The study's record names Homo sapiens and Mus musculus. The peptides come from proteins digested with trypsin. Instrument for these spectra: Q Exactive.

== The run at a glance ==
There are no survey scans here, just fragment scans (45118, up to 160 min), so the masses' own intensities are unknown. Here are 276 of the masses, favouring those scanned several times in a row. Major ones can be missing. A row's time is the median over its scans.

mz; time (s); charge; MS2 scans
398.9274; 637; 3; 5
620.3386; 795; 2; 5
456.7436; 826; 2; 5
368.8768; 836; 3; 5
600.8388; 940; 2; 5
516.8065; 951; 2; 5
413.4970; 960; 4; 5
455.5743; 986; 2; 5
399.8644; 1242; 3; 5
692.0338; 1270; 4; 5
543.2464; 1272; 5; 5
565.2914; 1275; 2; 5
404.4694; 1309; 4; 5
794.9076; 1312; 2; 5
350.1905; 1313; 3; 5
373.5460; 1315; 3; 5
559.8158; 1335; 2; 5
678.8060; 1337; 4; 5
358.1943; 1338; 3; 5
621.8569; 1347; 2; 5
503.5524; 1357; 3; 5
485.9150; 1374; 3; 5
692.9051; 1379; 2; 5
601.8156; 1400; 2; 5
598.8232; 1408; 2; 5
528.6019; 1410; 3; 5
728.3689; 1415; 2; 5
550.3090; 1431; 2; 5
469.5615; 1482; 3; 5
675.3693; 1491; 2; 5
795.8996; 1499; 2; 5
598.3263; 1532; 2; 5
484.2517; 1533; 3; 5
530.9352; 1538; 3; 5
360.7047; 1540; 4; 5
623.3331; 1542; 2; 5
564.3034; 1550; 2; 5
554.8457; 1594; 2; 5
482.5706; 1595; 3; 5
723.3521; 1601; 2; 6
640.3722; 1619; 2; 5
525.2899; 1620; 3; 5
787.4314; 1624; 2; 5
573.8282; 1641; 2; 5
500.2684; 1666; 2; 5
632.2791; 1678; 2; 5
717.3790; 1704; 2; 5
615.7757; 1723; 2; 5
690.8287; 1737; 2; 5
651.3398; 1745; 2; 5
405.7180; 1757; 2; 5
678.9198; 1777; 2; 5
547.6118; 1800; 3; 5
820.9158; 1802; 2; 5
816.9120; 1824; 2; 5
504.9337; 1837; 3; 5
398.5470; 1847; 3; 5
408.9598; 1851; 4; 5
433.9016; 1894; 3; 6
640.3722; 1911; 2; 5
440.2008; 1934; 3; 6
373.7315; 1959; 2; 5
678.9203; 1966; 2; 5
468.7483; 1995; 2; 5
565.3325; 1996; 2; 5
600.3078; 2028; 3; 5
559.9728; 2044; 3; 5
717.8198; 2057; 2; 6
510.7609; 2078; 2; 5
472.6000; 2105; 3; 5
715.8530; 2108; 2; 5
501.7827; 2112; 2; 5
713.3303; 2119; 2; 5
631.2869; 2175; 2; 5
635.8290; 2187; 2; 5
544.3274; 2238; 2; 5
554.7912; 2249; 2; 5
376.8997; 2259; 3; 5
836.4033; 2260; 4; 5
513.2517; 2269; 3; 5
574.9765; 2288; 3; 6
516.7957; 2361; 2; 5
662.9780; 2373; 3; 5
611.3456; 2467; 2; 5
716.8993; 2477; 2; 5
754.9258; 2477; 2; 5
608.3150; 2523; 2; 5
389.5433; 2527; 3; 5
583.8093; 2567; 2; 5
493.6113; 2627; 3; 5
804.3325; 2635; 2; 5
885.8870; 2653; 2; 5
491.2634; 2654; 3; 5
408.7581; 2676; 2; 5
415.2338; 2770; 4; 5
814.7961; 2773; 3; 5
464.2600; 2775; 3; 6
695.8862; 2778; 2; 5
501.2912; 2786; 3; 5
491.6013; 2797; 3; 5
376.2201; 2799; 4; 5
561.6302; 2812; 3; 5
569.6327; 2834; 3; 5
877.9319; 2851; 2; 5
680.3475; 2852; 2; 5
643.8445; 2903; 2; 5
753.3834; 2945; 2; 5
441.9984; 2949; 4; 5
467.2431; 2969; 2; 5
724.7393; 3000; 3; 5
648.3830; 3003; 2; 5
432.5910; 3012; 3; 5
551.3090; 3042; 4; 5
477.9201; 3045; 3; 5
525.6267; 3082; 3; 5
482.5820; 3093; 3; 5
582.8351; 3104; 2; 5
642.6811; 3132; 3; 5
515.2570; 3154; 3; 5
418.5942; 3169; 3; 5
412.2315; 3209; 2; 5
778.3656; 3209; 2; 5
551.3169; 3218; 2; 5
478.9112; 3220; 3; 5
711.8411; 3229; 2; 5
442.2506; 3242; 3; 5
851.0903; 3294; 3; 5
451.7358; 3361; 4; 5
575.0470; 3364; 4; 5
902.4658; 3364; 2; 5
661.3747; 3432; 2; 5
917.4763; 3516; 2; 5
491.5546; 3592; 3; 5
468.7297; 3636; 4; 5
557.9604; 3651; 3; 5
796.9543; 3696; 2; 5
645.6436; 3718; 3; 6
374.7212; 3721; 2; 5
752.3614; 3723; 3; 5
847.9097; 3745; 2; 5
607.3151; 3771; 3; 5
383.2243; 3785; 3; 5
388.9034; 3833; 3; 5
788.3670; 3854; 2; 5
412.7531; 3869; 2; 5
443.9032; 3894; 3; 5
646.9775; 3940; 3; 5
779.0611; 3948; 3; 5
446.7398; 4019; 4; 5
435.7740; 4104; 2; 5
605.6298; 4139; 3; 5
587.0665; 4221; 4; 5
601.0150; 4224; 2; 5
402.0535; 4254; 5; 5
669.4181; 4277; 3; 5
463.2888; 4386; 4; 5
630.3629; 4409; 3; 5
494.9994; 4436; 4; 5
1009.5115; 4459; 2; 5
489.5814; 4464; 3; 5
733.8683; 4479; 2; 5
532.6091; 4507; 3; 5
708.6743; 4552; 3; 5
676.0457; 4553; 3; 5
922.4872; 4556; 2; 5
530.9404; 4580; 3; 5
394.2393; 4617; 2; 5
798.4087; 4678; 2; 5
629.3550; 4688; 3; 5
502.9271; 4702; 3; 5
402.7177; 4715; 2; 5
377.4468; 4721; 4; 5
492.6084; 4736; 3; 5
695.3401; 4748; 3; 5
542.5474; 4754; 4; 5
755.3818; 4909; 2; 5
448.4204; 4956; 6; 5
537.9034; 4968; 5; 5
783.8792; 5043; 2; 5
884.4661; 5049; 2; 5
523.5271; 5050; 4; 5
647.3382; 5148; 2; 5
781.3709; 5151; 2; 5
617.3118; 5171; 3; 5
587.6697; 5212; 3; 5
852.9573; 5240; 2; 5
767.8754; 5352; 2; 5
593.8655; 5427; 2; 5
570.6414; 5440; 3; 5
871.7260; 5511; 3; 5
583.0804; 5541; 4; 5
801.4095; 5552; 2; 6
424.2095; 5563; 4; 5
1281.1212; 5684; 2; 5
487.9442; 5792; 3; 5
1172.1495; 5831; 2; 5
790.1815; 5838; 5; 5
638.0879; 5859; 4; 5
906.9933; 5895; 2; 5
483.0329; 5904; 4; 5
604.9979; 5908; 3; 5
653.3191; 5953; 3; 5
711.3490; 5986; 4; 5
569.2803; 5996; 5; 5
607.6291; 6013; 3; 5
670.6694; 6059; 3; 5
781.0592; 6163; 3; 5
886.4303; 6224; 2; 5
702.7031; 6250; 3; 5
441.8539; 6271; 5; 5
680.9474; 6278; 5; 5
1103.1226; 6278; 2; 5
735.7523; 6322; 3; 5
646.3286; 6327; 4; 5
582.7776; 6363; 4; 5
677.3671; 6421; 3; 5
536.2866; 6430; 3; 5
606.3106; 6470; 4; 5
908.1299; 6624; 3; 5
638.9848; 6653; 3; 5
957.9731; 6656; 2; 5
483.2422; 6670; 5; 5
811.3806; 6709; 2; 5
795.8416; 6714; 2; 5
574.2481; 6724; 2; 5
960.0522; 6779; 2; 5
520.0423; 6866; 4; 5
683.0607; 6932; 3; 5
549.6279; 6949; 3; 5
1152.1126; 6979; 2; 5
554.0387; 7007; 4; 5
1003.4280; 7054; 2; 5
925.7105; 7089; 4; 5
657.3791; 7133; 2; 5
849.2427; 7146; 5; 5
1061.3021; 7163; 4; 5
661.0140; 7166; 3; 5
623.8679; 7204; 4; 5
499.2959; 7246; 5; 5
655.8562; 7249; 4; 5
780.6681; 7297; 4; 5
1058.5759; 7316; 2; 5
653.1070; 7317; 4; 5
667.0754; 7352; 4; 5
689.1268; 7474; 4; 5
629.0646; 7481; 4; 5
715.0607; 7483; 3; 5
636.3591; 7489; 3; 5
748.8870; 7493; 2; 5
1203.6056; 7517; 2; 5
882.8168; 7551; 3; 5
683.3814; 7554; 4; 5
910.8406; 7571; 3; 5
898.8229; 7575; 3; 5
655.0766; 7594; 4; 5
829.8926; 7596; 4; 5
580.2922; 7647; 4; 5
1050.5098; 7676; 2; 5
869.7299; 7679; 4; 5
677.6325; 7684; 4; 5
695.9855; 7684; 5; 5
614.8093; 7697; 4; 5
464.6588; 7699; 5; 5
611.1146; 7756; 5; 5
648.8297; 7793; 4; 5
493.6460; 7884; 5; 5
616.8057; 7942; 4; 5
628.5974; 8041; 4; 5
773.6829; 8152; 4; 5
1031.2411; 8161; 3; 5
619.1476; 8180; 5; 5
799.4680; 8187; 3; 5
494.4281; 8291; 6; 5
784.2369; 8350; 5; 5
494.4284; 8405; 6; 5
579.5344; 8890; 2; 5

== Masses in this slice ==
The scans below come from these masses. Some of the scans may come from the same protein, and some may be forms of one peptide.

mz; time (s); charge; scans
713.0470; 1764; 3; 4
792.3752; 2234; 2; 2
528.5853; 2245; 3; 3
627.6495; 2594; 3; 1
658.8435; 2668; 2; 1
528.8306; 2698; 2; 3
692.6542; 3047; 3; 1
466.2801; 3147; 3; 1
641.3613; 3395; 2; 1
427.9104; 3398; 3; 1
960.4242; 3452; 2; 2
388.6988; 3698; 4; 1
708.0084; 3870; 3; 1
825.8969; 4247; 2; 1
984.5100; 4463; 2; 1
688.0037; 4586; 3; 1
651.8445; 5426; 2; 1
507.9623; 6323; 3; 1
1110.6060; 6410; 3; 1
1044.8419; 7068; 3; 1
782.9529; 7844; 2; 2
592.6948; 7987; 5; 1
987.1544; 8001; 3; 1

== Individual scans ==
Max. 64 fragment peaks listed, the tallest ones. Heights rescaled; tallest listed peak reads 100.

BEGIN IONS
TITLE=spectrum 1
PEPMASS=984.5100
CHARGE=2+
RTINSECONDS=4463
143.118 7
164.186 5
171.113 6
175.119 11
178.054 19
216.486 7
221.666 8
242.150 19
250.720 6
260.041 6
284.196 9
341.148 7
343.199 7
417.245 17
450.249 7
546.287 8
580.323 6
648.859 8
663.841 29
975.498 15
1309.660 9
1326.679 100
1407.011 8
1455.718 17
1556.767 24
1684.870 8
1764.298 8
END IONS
Suggested sequence: GLLQTEPQNNQAKELER - 99%
Protein: Mitochondrial fission 1 protein (FIS1, Q9Y3D6)
Annotated peaks: {"y1": 175.12, "y3": 417.25, "y4": 546.29, "y11": 1326.68, "y11²⁺": 663.84, "y12": 1455.72, "y13": 1556.77, "b2": 171.11, "b3": 284.20, "a2": 143.12, "p-H2O²⁺": 975.50, "internal-LQ": 242.15, "internal-LQT": 343.20}

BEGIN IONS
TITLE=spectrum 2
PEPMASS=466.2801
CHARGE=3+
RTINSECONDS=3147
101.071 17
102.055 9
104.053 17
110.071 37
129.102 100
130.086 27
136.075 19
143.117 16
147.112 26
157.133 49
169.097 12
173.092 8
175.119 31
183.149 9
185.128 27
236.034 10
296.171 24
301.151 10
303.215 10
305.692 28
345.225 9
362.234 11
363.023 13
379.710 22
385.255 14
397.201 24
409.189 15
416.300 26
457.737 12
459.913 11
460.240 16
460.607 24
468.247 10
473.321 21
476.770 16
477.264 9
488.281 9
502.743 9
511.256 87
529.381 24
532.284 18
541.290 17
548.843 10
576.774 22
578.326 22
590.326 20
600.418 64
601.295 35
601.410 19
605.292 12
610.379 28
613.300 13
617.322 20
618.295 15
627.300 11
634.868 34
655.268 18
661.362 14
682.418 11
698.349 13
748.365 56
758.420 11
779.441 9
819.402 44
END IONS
Suggested sequence: ATQKGDPVAILKR - 99%
Protein: Ribosome-binding protein 1 (RRBP1, Q9P2E9)
Annotated peaks: {"y1": 175.12, "y2": 303.22, "y3": 416.30, "y4": 529.38, "y5": 600.42, "y10²⁺": 548.84, "b2": 173.09, "b3": 301.15, "b6": 601.30, "b7": 698.35, "p-NH3³⁺": 460.61, "immonium Q": 101.07}

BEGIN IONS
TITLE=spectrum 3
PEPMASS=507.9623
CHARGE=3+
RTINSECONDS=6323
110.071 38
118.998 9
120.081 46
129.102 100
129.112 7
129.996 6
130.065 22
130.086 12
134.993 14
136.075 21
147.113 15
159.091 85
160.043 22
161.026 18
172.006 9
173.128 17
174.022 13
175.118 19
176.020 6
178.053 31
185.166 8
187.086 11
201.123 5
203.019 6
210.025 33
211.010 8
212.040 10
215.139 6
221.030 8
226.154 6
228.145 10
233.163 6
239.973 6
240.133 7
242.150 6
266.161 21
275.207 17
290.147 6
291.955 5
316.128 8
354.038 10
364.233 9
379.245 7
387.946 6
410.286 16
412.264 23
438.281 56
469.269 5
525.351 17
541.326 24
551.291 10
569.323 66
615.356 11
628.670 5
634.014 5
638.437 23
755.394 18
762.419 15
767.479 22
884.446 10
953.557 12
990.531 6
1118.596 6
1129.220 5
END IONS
Suggested sequence: RAPLMWELIHKK - 99%
Protein: 12S rRNA N(4)-cytidine methyltransferase METTL15 (METTL15, A6NJ78)
Annotated peaks: {"y1": 147.11, "y2": 275.21, "y3": 412.26, "y4": 525.35, "y5": 638.44, "y6": 767.48, "y7": 953.56, "b2": 228.15, "b4": 438.28, "b5": 569.32, "b6": 755.39, "b7": 884.45, "y1-H2O": 129.10, "y1-NH3": 130.09, "a1": 129.11, "a4": 410.29, "a5": 541.33, "internal-LIH": 364.23, "internal-IHK": 379.25, "immonium H": 110.07, "immonium W": 159.09}

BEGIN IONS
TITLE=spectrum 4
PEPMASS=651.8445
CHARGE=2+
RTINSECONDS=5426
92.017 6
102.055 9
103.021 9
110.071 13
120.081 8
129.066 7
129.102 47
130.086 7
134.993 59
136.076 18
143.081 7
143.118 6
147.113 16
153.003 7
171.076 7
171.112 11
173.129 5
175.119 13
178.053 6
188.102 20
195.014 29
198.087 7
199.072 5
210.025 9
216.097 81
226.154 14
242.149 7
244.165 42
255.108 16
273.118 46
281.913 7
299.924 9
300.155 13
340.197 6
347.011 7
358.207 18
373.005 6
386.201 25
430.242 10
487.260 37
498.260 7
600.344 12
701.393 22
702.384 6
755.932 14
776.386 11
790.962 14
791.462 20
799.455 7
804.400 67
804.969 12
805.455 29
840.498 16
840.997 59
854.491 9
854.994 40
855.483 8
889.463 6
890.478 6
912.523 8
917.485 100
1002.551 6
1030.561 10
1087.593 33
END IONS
Suggested sequence: NTGIICTIGPASR - 99%
Protein: Pyruvate kinase PKM (PKM, P14618)
Annotated peaks: {"y1": 175.12, "y4": 430.24, "y5": 487.26, "y6": 600.34, "y7": 701.39, "y8": 804.40, "y9": 917.49, "y10": 1030.56, "y11": 1087.59, "b2": 216.10, "b3": 273.12, "b4": 386.20, "b2-H2O": 198.09, "b2-NH3": 199.07, "b3-H2O": 255.11, "a2": 188.10, "a4": 358.21, "internal-GI-CO": 143.12, "internal-GI": 171.11}

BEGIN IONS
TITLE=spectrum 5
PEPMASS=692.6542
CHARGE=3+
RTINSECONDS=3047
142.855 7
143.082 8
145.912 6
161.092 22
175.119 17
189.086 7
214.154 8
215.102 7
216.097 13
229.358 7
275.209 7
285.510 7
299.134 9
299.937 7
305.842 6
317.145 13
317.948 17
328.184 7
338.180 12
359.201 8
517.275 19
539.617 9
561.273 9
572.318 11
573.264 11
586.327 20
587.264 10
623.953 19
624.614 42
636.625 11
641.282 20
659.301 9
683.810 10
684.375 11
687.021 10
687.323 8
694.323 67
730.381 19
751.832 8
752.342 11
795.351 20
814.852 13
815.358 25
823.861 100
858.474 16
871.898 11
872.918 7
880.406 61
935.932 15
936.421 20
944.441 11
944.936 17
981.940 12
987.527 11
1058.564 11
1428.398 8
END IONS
Suggested sequence: TSQLGSDHENTEEVSMRR - 90%
Protein: 12S rRNA N(4)-cytidine methyltransferase METTL15 (METTL15, A6NJ78)
Annotated peaks: {"y1": 175.12, "y9²⁺": 561.27, "y11²⁺": 694.32, "y12²⁺": 751.83, "y13²⁺": 795.35, "y14²⁺": 823.86, "y15²⁺": 880.41, "y16²⁺": 944.44, "b2": 189.09, "b3": 317.15, "y14-H2O²⁺": 814.85, "y15-NH3²⁺": 871.90, "b3-H2O": 299.13, "a2": 161.09, "internal-SQ": 216.10, "y16²⁺ M+1": 944.94}

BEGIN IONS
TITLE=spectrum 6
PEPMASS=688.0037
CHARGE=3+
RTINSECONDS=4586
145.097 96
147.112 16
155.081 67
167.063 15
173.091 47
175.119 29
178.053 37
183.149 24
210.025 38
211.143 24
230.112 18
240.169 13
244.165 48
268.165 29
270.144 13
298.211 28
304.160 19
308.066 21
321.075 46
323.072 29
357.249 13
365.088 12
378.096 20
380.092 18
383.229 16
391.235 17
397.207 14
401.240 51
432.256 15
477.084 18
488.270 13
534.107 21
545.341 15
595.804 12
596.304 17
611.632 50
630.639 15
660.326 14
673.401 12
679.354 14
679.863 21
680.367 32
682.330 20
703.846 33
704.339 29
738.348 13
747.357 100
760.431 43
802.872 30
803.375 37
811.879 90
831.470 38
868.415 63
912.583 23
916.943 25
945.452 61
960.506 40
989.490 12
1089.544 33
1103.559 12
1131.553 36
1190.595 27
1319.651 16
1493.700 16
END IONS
Suggested sequence: TAGPLESSETEEASQLKER - 99%
Protein: Ribosome-binding protein 1 (RRBP1, Q9P2E9)
Annotated peaks: {"y1": 175.12, "y2": 304.16, "y3": 432.26, "y4": 545.34, "y5": 673.40, "y6": 760.43, "y7": 831.47, "y8": 960.51, "y9": 1089.54, "y10": 1190.60, "y10²⁺": 595.80, "y11": 1319.65, "y11²⁺": 660.33, "y12²⁺": 703.85, "y13": 1493.70, "y13²⁺": 747.36, "y14²⁺": 811.88, "y15²⁺": 868.42, "y16²⁺": 916.94, "y16³⁺": 611.63, "y17²⁺": 945.45, "y17³⁺": 630.64, "b2": 173.09, "b3": 230.11, "y13-H2O²⁺": 738.35, "y14-H2O²⁺": 802.87, "y14-NH3²⁺": 803.38, "b2-H2O": 155.08, "a2": 145.10, "p-NH3³⁺": 682.33, "internal-PL-CO": 183.15, "internal-PL": 211.14, "internal-GPL": 268.17, "internal-GPLE": 397.21, "y10²⁺ M+1": 596.30}

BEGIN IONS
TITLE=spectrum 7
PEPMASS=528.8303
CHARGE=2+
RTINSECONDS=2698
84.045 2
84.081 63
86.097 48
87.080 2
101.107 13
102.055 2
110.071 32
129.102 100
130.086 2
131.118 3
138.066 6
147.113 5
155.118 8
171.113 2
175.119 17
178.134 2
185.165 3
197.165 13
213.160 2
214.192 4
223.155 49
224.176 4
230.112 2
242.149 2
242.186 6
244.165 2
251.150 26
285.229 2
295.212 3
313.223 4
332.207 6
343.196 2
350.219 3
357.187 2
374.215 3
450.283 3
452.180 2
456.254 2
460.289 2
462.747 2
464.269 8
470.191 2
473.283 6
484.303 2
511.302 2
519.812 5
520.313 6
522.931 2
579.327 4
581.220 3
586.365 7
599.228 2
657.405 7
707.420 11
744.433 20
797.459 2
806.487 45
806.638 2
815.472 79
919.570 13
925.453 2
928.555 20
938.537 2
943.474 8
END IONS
Suggested sequence: KIASAIVQAR - 99%
Protein: 12S rRNA N(4)-cytidine methyltransferase METTL15 (METTL15, A6NJ78)
Annotated peaks: {"y1": 175.12, "y3": 374.22, "y4": 473.28, "y5": 586.37, "y6": 657.41, "y7": 744.43, "y8": 815.47, "y9": 928.56, "b2": 242.19, "b3": 313.22, "y3-NH3": 357.19, "y4-NH3": 456.25, "y8-H2O": 797.46, "b2-H2O": 224.18, "b3-H2O": 295.21, "a1": 101.11, "a2": 214.19, "a3": 285.23, "p-NH3²⁺": 520.31, "internal-ASA": 230.11, "internal-IASA": 343.20, "immonium Q-NH3": 84.05, "immonium K-NH3": 84.08, "immonium L/I": 86.10}
Likely co-fragmented peptide: HIVKEFKR [z=2] - b2 251.15, b3 350.22, y3 450.28, y4 579.33, y5 707.42, y6 806.49, y7 919.57

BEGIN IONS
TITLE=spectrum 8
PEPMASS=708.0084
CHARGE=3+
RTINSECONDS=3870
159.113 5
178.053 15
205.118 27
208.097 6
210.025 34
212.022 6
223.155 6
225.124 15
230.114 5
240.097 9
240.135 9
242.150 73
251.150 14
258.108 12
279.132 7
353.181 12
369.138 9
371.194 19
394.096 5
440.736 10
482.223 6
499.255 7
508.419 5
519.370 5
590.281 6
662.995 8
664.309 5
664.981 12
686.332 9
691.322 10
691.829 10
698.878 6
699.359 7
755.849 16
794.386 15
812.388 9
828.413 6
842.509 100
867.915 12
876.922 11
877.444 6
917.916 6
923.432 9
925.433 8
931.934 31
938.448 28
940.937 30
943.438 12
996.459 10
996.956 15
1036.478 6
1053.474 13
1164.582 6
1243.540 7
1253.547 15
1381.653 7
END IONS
Suggested sequence: LQEQLEKAEDGSSSKEGTSV - 99%
Protein: Ribosome-binding protein 1 (RRBP1, Q9P2E9)
Annotated peaks: {"y2": 205.12, "y8": 794.39, "y10": 938.45, "y11": 1053.47, "y13": 1253.55, "y14": 1381.65, "y14²⁺": 691.32, "y15²⁺": 755.85, "y16²⁺": 812.39, "y18²⁺": 940.94, "b2": 242.15, "b3": 371.19, "b4": 499.26, "y17-NH3²⁺": 867.92, "y18-H2O²⁺": 931.93, "y19-NH3²⁺": 996.46, "b2-NH3": 225.12, "b3-H2O": 353.18, "b4-NH3": 482.22, "internal-QE-CO": 230.11, "internal-QE-H2O": 240.10, "internal-QE": 258.11, "y14²⁺ M+1": 691.83, "y19-NH3²⁺ M+1": 996.96}

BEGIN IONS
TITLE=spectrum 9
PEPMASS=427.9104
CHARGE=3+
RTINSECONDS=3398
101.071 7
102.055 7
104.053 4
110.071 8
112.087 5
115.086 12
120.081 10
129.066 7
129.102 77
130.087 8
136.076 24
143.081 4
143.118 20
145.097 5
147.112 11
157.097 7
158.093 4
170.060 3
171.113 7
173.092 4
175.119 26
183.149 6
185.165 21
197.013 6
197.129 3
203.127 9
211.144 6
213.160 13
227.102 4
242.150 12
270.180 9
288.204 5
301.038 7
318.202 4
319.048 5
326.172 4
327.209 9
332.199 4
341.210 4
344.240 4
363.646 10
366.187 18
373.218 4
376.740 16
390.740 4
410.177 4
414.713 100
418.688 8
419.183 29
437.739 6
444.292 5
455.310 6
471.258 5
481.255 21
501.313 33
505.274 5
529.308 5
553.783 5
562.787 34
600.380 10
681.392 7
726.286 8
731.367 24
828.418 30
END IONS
Suggested sequence: AGLVIPPEKSDR - 99%
Protein: Large ribosomal subunit protein mL45 (MRPL45, Q9BRJ2)
Annotated peaks: {"y1": 175.12, "y4": 505.27, "y6": 731.37, "y6²⁺": 366.19, "y7": 828.42, "y7²⁺": 414.71, "y8²⁺": 471.26, "b2": 129.07, "b3": 242.15, "y1-NH3": 158.09, "a2": 101.07, "internal-GLV": 270.18, "immonium E": 102.06, "immonium R-NH3": 112.09}
Likely co-fragmented peptide: GLRKPEVGGVIR [z=3] - b2 171.11, y2 288.20, y4 444.29, b4 455.31, y5 501.31, y6 600.38

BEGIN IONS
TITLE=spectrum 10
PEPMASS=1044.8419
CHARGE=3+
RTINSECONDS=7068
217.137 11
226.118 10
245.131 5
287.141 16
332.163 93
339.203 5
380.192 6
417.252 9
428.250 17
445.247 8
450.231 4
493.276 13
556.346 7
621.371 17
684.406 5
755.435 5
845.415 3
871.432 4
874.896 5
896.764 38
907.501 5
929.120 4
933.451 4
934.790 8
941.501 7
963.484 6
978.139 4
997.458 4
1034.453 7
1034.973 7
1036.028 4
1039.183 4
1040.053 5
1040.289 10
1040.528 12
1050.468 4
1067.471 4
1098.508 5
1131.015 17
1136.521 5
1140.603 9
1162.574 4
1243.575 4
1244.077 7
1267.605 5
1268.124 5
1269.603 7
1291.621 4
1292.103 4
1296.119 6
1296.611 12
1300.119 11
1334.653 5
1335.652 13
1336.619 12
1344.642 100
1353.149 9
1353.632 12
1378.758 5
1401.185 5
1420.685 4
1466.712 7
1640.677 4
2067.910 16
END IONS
Suggested sequence: TVMIPGPQLKPEEEYEEAQGEAQKPQLA with a sodium ion in place of a proton (+21.982 Da) (unlocalised) - 90%
Protein: Large ribosomal subunit protein mL45 (MRPL45, Q9BRJ2)
Annotated peaks: {"y4": 428.25, "y5": 556.35, "y6": 684.41, "y7": 755.44, "y9": 941.50, "y11": 1140.60, "y12": 1291.62, "y13": 1420.69, "y18": 2067.91, "y18²⁺": 1034.45, "y19²⁺": 1098.51, "y22²⁺": 1267.61, "y23²⁺": 1296.12, "y24²⁺": 1344.64, "y25²⁺": 1401.19, "y26²⁺": 1466.71, "y26³⁺": 978.14, "b3": 332.16, "b4": 445.25, "b24²⁺": 1353.15, "y24-H2O²⁺": 1335.65, "a4": 417.25, "p-NH3³⁺": 1039.18, "internal-MI-CO": 217.14, "internal-PQ": 226.12, "internal-MI": 245.13, "internal-PQL": 339.20, "internal-PGPQ": 380.19, "internal-PGPQL": 493.28, "internal-PGPQLK": 621.37, "y23²⁺ M+1": 1296.61}

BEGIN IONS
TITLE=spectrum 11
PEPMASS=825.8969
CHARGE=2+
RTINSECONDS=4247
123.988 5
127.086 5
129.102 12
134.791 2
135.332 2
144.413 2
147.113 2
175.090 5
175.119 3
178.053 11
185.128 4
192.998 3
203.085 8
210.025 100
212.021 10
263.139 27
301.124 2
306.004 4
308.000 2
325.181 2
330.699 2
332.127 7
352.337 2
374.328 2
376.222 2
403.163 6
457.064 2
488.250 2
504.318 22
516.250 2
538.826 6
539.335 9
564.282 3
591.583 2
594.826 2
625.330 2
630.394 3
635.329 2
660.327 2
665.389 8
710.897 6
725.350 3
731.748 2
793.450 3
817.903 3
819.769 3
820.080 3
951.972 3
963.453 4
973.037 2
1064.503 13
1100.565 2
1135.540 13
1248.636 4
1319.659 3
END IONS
Suggested sequence: AMEALATAEQAC(cam)KEK - 99%
Protein: Ribosome-binding protein 1 (RRBP1, Q9P2E9)
Annotated peaks: {"y1": 147.11, "y4": 564.28, "y8": 963.45, "y9": 1064.50, "y10": 1135.54, "y11": 1248.64, "y12": 1319.66, "y12²⁺": 660.33, "b2": 203.09, "b3": 332.13, "b4": 403.16, "b5": 516.25, "y1-H2O": 129.10, "a2": 175.09, "a5": 488.25}

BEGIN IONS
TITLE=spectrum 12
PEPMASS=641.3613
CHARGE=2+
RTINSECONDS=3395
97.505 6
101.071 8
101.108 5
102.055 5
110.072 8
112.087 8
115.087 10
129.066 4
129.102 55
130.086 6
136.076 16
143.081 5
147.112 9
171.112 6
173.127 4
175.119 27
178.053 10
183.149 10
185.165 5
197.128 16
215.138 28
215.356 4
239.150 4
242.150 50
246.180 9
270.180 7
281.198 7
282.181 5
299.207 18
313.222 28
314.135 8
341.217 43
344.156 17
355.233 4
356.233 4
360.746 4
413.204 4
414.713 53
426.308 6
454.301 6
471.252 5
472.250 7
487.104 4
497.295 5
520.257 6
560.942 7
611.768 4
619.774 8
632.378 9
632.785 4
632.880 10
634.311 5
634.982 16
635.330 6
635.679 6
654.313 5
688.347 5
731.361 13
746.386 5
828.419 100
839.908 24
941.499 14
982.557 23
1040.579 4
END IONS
Same neutral mass as scan 9, at another charge and at about the same time. The peaks in common include scan 9's b2, b3, y1, y6, y7, y7²⁺ and y8²⁺.
Suggested sequence: AGLVIPPEKSDR - 99%
Protein: Large ribosomal subunit protein mL45 (MRPL45, Q9BRJ2)
Annotated peaks: {"y1": 175.12, "y5": 634.31, "y6": 731.36, "y7": 828.42, "y7²⁺": 414.71, "y8": 941.50, "y8²⁺": 471.25, "y9": 1040.58, "b2": 129.07, "b3": 242.15, "b4": 341.22, "b5": 454.30, "a2": 101.07, "a4": 313.22, "a5": 426.31, "internal-GL": 171.11, "internal-GLV": 270.18, "immonium K": 101.11, "immonium E": 102.06, "immonium R-NH3": 112.09}

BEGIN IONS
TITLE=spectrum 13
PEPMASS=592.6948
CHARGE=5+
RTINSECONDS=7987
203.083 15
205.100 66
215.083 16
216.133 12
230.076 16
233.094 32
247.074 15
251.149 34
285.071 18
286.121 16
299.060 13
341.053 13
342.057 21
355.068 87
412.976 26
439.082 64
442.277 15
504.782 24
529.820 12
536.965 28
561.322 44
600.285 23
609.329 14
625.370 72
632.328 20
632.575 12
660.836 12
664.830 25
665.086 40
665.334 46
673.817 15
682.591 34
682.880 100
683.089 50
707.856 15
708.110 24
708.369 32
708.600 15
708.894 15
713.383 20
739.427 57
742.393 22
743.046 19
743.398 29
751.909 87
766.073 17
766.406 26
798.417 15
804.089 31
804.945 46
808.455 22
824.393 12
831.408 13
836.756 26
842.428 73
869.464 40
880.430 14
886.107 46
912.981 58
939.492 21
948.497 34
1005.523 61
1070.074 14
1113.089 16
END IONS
Suggested sequence: MTAMDNASKNASEMIDKLTLTFNRTR - 99%
Protein: ATP synthase F(1) complex subunit gamma, mitochondrial (ATP5F1C, P36542)
Annotated peaks: {"y8²⁺": 504.78, "y9²⁺": 561.32, "y10²⁺": 625.37, "y11²⁺": 682.88, "y12²⁺": 739.43, "y13²⁺": 804.95, "y13³⁺": 536.97, "y14²⁺": 869.46, "y15²⁺": 912.98, "y16²⁺": 948.50, "y17²⁺": 1005.52, "y18³⁺": 713.38, "y19²⁺": 1113.09, "y19³⁺": 742.39, "y20³⁺": 766.07, "y21³⁺": 804.09, "y22³⁺": 842.43, "y23³⁺": 886.11, "b2": 233.09, "y16-H2O²⁺": 939.49, "b2-H2O": 215.08, "b3-H2O": 286.12, "a2": 205.10, "internal-AM": 203.08, "internal-SK": 216.13, "internal-DN": 230.08, "internal-MD": 247.07, "y20³⁺ M+1": 766.41}

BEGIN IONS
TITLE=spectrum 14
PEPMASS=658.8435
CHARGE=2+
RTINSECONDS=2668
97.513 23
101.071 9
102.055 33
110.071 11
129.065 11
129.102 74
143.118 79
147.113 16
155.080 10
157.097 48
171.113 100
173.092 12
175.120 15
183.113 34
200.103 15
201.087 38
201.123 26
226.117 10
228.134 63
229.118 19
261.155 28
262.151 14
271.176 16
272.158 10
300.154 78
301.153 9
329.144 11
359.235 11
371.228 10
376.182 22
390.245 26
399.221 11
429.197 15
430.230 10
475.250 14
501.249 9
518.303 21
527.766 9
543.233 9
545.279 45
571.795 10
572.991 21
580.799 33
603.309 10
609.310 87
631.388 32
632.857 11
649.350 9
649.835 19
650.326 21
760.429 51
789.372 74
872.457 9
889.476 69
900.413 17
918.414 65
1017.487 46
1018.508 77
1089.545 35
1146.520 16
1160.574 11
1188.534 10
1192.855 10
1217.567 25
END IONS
Suggested sequence: VGAAEEELQKSR - 99%
Protein: Ribosome-binding protein 1 (RRBP1, Q9P2E9)
Annotated peaks: {"y1": 175.12, "y2": 262.15, "y3": 390.25, "y4": 518.30, "y5": 631.39, "y6": 760.43, "y7": 889.48, "y8": 1018.51, "y9": 1089.55, "y9²⁺": 545.28, "y10": 1160.57, "y10²⁺": 580.80, "y11²⁺": 609.31, "b2": 157.10, "b3": 228.13, "y8-NH3²⁺": 501.25, "a2": 129.10, "p-H2O²⁺": 649.84, "p-NH3²⁺": 650.33, "internal-GA": 129.07, "internal-AE-CO": 173.09, "internal-GAA": 200.10, "internal-AE": 201.09, "internal-GAAE": 329.14, "immonium Q": 101.07, "immonium E": 102.06}
Likely co-fragmented peptide: VAEVEGEQVDNK [z=2] - y1 147.11, b2 171.11, y2 261.16, b3 300.15, y3 376.18, b4 399.22, y4 475.25, y5 603.31, y7 789.37, y8 918.41, y9 1017.49, y10 1146.52, y11 1217.57

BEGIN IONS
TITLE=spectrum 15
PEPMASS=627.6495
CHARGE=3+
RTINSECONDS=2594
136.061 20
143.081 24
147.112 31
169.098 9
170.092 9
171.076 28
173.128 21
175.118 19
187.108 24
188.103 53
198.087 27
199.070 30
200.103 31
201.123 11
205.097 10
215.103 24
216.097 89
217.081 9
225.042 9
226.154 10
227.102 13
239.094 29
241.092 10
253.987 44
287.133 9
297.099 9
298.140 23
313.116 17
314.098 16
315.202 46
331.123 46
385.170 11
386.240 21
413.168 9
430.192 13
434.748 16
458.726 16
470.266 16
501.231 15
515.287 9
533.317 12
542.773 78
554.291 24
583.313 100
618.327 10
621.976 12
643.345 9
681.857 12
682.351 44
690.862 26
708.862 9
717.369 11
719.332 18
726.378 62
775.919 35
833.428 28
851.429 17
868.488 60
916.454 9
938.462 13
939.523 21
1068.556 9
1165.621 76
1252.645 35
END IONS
Suggested sequence: NTDVAQSPEAPKQEAPAK - 99%
Protein: Ribosome-binding protein 1 (RRBP1, Q9P2E9)
Annotated peaks: {"y1": 147.11, "y3": 315.20, "y4": 386.24, "y5": 515.29, "y6": 643.35, "y8": 868.49, "y8²⁺": 434.75, "y9": 939.52, "y9²⁺": 470.27, "y10": 1068.56, "y11": 1165.62, "y11²⁺": 583.31, "y12": 1252.65, "y13²⁺": 690.86, "y14²⁺": 726.38, "y15²⁺": 775.92, "y16²⁺": 833.43, "b2": 216.10, "b3": 331.12, "b4": 430.19, "b5": 501.23, "y2-NH3": 201.12, "y13-H2O²⁺": 681.86, "y13-NH3²⁺": 682.35, "y14-H2O²⁺": 717.37, "b2-H2O": 198.09, "b2-NH3": 199.07, "b3-H2O": 313.12, "b3-NH3": 314.10, "b4-NH3": 413.17, "a2": 188.10, "p-NH3³⁺": 621.98, "internal-AP": 169.10, "internal-DV-CO": 187.11, "internal-AQ": 200.10, "internal-DV": 215.10, "internal-TD": 217.08, "internal-PK": 226.15, "internal-PE": 227.10, "internal-AQS": 287.13, "internal-PEA": 298.14, "internal-SPEA": 385.17, "internal-PKQEA": 554.29}

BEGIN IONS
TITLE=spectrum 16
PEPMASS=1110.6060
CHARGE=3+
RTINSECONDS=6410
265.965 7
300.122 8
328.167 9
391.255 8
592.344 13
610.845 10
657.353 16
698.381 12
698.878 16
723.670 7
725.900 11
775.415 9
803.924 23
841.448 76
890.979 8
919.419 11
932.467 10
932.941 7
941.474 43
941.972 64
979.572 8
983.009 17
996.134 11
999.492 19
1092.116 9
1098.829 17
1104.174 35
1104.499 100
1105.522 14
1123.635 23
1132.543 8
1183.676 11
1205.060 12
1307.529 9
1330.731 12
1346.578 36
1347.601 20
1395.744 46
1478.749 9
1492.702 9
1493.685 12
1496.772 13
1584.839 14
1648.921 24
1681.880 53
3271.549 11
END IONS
Suggested sequence: AAILETAPKEVPMVVVPPVGAKGNTPATGTTQGK - 60%; or another sequence or form - 40%
Protein: Ribosome-binding protein 1 (RRBP1, Q9P2E9), if the peptide is right
Annotated peaks: {"y12": 1132.54, "y17": 1584.84, "y18": 1681.88, "y18²⁺": 841.45, "y19²⁺": 890.98, "y27²⁺": 1330.73, "b11": 1123.64, "b12²⁺": 610.85, "b14²⁺": 725.90, "b16": 1648.92, "y14-H2O²⁺": 657.35, "internal-VPM": 328.17}

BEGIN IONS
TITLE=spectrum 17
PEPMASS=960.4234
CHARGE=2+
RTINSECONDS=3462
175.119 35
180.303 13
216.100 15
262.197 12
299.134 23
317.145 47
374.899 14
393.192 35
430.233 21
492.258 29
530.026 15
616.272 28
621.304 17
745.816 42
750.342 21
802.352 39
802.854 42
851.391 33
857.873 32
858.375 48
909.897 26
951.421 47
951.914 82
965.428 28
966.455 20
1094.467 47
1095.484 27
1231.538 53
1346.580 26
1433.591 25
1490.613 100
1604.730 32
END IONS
Compared with scan 5, the neutral mass is about 156.11 Da lighter. Recurring here: that scan's b3 and y1. Shifted by that mass, divided by the ion's charge: scan 5's y11²⁺ to 616.27 (y10²⁺ here), y14²⁺ to 745.82 (y13²⁺ here), y15²⁺ to 802.35 (y14²⁺ here).
Suggested sequence: TSQLGSDHENTEEVSMR - 99%
Protein: 12S rRNA N(4)-cytidine methyltransferase METTL15 (METTL15, A6NJ78)
Annotated peaks: {"y1": 175.12, "y3": 393.19, "y4": 492.26, "y5": 621.30, "y6": 750.34, "y7": 851.39, "y8": 965.43, "y9": 1094.47, "y10": 1231.54, "y10²⁺": 616.27, "y12": 1433.59, "y13": 1490.61, "y13²⁺": 745.82, "y14²⁺": 802.35, "y16²⁺": 909.90, "b3": 317.15, "b4": 430.23, "y15-NH3²⁺": 857.87, "b3-H2O": 299.13, "p-H2O²⁺": 951.42, "p-NH3²⁺": 951.91, "internal-SQ": 216.10, "y14²⁺ M+1": 802.85, "y15-NH3²⁺ M+1": 858.38}

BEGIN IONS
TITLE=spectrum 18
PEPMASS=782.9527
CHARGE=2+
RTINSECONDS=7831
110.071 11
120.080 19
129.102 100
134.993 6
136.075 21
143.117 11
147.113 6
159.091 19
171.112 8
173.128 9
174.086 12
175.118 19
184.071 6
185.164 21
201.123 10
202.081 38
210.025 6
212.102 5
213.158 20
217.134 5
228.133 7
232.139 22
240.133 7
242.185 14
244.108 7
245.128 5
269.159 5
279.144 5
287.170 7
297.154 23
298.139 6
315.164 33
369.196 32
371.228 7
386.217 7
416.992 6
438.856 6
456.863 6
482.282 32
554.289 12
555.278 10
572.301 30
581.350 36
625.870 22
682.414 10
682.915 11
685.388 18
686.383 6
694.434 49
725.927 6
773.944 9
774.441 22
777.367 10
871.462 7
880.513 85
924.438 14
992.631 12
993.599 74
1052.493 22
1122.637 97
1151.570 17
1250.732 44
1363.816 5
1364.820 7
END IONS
Suggested sequence: NSLKELWLVIHGR - 99%
Protein: Cytochrome b5 type B (CYB5B, O43169)
Annotated peaks: {"y1": 175.12, "y2": 232.14, "y3": 369.20, "y4": 482.28, "y5": 581.35, "y6": 694.43, "y7": 880.51, "y8": 993.60, "y9": 1122.64, "y10": 1250.73, "y10²⁺": 625.87, "y11": 1363.82, "y11²⁺": 682.41, "y12²⁺": 725.93, "b2": 202.08, "b3": 315.16, "b5": 572.30, "b6": 685.39, "b7": 871.46, "b2-H2O": 184.07, "b3-H2O": 297.15, "b3-NH3": 298.14, "b5-H2O": 554.29, "b5-NH3": 555.28, "a2": 174.09, "a3": 287.17, "p-H2O²⁺": 773.94, "p-NH3²⁺": 774.44, "internal-SL-CO": 173.13, "internal-LV-CO": 185.16, "internal-SL": 201.12, "internal-LV": 213.16, "internal-LK": 242.19, "internal-LKE": 371.23, "immonium H": 110.07, "immonium W": 159.09, "y11²⁺ M+1": 682.92, "y11 M+1": 1364.82}

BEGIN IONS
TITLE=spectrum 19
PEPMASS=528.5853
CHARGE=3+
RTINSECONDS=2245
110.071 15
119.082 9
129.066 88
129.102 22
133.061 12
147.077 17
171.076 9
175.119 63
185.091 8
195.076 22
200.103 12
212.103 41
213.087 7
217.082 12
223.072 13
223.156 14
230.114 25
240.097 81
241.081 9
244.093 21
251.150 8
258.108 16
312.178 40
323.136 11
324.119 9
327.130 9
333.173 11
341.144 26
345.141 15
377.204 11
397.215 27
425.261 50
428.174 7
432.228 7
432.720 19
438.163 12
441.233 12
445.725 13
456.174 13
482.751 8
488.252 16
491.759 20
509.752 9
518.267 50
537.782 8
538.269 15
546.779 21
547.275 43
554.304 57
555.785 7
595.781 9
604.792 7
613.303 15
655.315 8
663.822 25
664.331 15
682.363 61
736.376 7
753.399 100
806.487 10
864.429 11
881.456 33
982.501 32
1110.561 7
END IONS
Suggested sequence: EQTDQTQAQELHR - 99%
Protein: 12S rRNA N(4)-cytidine methyltransferase METTL15 (METTL15, A6NJ78)
Annotated peaks: {"y1": 175.12, "y2": 312.18, "y3": 425.26, "y4": 554.30, "y5": 682.36, "y6": 753.40, "y6²⁺": 377.20, "y7": 881.46, "y7²⁺": 441.23, "y8": 982.50, "y8²⁺": 491.76, "y9": 1110.56, "y9²⁺": 555.79, "y10²⁺": 613.30, "y11²⁺": 663.82, "b2": 258.11, "y5-NH3²⁺": 333.17, "y6-NH3": 736.38, "y7-NH3": 864.43, "y7-H2O²⁺": 432.23, "y7-NH3²⁺": 432.72, "y8-H2O²⁺": 482.75, "y9-H2O²⁺": 546.78, "y9-NH3²⁺": 547.28, "y10-NH3²⁺": 604.79, "y11-NH3²⁺": 655.32, "b2-H2O": 240.10, "b2-NH3": 241.08, "b3-H2O": 341.14, "b4-H2O": 456.17, "a2": 230.11, "internal-QA": 200.10, "internal-TD": 217.08, "internal-LH-CO": 223.16, "internal-DQ": 244.09, "internal-LH": 251.15, "internal-QTD-H2O": 327.13, "internal-QTD": 345.14, "immonium H": 110.07}

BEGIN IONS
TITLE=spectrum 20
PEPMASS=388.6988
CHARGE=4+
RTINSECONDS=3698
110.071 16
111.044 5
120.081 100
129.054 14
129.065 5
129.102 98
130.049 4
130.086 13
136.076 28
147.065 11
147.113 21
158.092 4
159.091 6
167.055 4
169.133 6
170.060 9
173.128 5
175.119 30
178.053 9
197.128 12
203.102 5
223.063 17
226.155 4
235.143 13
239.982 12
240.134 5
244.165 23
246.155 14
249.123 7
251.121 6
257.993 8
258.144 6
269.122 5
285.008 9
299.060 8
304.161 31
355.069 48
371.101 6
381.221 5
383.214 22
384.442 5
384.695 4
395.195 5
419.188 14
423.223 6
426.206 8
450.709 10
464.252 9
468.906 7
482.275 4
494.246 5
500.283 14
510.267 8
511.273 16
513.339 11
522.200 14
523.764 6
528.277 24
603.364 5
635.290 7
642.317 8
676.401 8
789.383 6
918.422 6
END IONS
Suggested sequence: FKTEKEFMQHAR - 99%
Protein: Large ribosomal subunit protein mL45 (MRPL45, Q9BRJ2)
Annotated peaks: {"y1": 175.12, "y2": 246.16, "y3": 383.21, "y4": 511.27, "y5": 642.32, "y6": 789.38, "y6²⁺": 395.20, "y7": 918.42, "y8²⁺": 523.76, "y10³⁺": 426.21, "y11³⁺": 468.91, "b7³⁺": 304.16, "y1-NH3": 158.09, "y4-NH3": 494.25, "y7-H2O²⁺": 450.71, "p-NH3⁴⁺": 384.44, "immonium H": 110.07, "immonium F": 120.08, "p-NH3⁴⁺ M+1": 384.70}

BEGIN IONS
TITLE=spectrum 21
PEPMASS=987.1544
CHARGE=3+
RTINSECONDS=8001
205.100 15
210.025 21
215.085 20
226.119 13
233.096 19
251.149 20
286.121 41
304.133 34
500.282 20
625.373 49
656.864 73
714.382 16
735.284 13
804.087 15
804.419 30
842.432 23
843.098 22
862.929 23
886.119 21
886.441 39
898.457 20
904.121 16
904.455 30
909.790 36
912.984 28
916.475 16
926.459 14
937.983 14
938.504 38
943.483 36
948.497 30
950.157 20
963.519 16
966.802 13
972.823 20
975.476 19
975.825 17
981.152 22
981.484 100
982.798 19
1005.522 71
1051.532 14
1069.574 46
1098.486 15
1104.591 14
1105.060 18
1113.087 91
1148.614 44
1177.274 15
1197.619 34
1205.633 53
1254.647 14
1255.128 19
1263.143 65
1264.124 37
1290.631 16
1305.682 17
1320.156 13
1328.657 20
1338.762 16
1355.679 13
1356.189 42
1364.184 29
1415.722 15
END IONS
The same neutral mass as scan 13, at another charge and at about the same time. Recurring here: scan 13's b2, y10²⁺, y15²⁺, y16²⁺, y17²⁺ and y19²⁺.
Suggested sequence: MTAMDNASKNASEMIDKLTLTFNRTR - 90%
Protein: ATP synthase F(1) complex subunit gamma, mitochondrial (ATP5F1C, P36542)
Annotated peaks: {"y10²⁺": 625.37, "y15²⁺": 912.98, "y16²⁺": 948.50, "y17²⁺": 1005.52, "y18²⁺": 1069.57, "y19²⁺": 1113.09, "y20²⁺": 1148.61, "y21²⁺": 1205.63, "y22²⁺": 1263.14, "y23²⁺": 1328.66, "y24²⁺": 1364.18, "y24³⁺": 909.79, "b2": 233.10, "b3": 304.13, "b7": 735.28, "y19-NH3²⁺": 1104.59, "y22-NH3²⁺": 1254.65, "y23-NH3²⁺": 1320.16, "y24-NH3²⁺": 1355.68, "b2-H2O": 215.09, "b3-H2O": 286.12, "a2": 205.10, "p-H2O³⁺": 981.15, "p-NH3³⁺": 981.48, "y24-NH3²⁺ M+1": 1356.19}

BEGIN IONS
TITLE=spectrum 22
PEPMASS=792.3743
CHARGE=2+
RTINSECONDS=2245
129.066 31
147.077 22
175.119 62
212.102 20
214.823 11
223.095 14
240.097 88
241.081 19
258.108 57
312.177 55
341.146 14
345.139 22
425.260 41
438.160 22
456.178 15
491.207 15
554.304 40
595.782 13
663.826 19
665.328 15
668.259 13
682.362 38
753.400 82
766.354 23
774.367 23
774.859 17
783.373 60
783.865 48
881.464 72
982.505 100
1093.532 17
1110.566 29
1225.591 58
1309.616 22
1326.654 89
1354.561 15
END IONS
Same neutral mass as scan 19, at another charge and at about the same time. Recurring here: scan 19's y3, y4, y5, y6, y7, y8, y9 and y11²⁺.
Suggested sequence: EQTDQTQAQELHR - 99%
Protein: 12S rRNA N(4)-cytidine methyltransferase METTL15 (METTL15, A6NJ78)
Annotated peaks: {"y1": 175.12, "y2": 312.18, "y3": 425.26, "y4": 554.30, "y5": 682.36, "y6": 753.40, "y7": 881.46, "y8": 982.51, "y9": 1110.57, "y10": 1225.59, "y11²⁺": 663.83, "b2": 258.11, "y9-NH3": 1093.53, "y11-NH3": 1309.62, "b2-H2O": 240.10, "b2-NH3": 241.08, "b3-H2O": 341.15, "p-H2O²⁺": 783.37, "p-NH3²⁺": 783.87, "internal-QTD": 345.14}

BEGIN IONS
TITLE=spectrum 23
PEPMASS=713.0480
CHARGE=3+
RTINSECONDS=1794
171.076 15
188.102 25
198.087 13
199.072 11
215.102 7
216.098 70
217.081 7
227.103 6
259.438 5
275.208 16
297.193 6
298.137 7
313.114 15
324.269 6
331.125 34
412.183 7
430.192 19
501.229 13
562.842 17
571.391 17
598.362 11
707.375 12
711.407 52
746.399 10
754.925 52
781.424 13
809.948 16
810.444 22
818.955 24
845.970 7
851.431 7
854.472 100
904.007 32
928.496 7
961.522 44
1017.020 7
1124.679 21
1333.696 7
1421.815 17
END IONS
Compared with scan 15, the neutral mass is about 256.20 Da heavier. Recurring here: scan 15's b2, b3, b4 and b5. Moved by the same mass, divided by the ion's charge: that scan's y3 to 571.39 (y5 here), y8 to 1124.68 (y10 here), y8²⁺ to 562.84 (y10²⁺ here), y9²⁺ to 598.36 (y11²⁺ here), y11 to 1421.82 (y13 here).
Suggested sequence: NTDVAQSPEAPKQEAPAKKK - 99%
Protein: Ribosome-binding protein 1 (RRBP1, Q9P2E9)
Annotated peaks: {"y2": 275.21, "y5": 571.39, "y10": 1124.68, "y10²⁺": 562.84, "y11²⁺": 598.36, "y13": 1421.82, "y13²⁺": 711.41, "y14²⁺": 754.93, "y15²⁺": 818.96, "y16²⁺": 854.47, "y17²⁺": 904.01, "y18²⁺": 961.52, "b2": 216.10, "b3": 331.13, "b4": 430.19, "b5": 501.23, "y15-H2O²⁺": 809.95, "y15-NH3²⁺": 810.44, "b2-H2O": 198.09, "b2-NH3": 199.07, "b3-H2O": 313.11, "b4-H2O": 412.18, "a2": 188.10, "p-NH3³⁺": 707.38, "internal-DV": 215.10, "internal-TD": 217.08, "internal-PE": 227.10, "internal-APK": 297.19, "internal-PEA": 298.14}

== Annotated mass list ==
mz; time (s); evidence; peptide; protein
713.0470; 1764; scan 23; NTDVAQSPEAPKQEAPAKKK; RRBP1
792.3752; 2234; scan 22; EQTDQTQAQELHR; METTL15
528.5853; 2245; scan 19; EQTDQTQAQELHR; METTL15
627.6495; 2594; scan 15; NTDVAQSPEAPKQEAPAK; RRBP1
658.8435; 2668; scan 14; VGAAEEELQKSR; RRBP1
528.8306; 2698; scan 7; KIASAIVQAR; METTL15
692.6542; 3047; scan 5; TSQLGSDHENTEEVSMRR; METTL15
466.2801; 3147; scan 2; ATQKGDPVAILKR; RRBP1
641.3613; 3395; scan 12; AGLVIPPEKSDR; MRPL45
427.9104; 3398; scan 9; AGLVIPPEKSDR; MRPL45
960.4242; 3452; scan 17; TSQLGSDHENTEEVSMR; METTL15
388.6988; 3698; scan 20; FKTEKEFMQHAR; MRPL45
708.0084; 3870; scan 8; LQEQLEKAEDGSSSKEGTSV; RRBP1
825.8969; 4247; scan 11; AMEALATAEQAC(cam)KEK; RRBP1
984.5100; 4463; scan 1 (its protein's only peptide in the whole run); GLLQTEPQNNQAKELER; FIS1 (rests on one peptide)
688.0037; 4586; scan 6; TAGPLESSETEEASQLKER; RRBP1
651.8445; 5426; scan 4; NTGIICTIGPASR; PKM
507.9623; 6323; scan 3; RAPLMWELIHKK; METTL15
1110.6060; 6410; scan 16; AAILETAPKEVPMVVVPPVGAKGNTPATGTTQGK (uncertain); RRBP1, if the peptide is right
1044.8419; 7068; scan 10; TVMIPGPQLKPEEEYEEAQGEAQKPQLA, carrying a sodium ion in place of a proton (+21.982 Da) at an undetermined site; MRPL45
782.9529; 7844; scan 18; NSLKELWLVIHGR; CYB5B
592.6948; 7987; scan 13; MTAMDNASKNASEMIDKLTLTFNRTR; ATP5F1C
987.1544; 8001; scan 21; MTAMDNASKNASEMIDKLTLTFNRTR; ATP5F1C

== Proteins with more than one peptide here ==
- Scans 2, 6, 8, 11, 14, 15 and 23: 7 peptides of Ribosome-binding protein 1 (RRBP1, Q9P2E9). These scans cover residues 609-628, 688-700, 1027-1041, 1160-1171, 1334-1352 and 1391-1410 of its 1410 residues. Scan 16 may belong here too.
- Scans 3, 5, 7, 17, 19 and 22: 5 peptides of 12S rRNA N(4)-cytidine methyltransferase METTL15 (METTL15, A6NJ78). These scans cover residues 47-59, 234-243 and 353-381 of its 407 residues.
- Scans 9, 10, 12 and 20: 3 peptides of Large ribosomal subunit protein mL45 (MRPL45, Q9BRJ2). These scans cover residues 50-61, 63-74 and 279-306 of its 306 residues.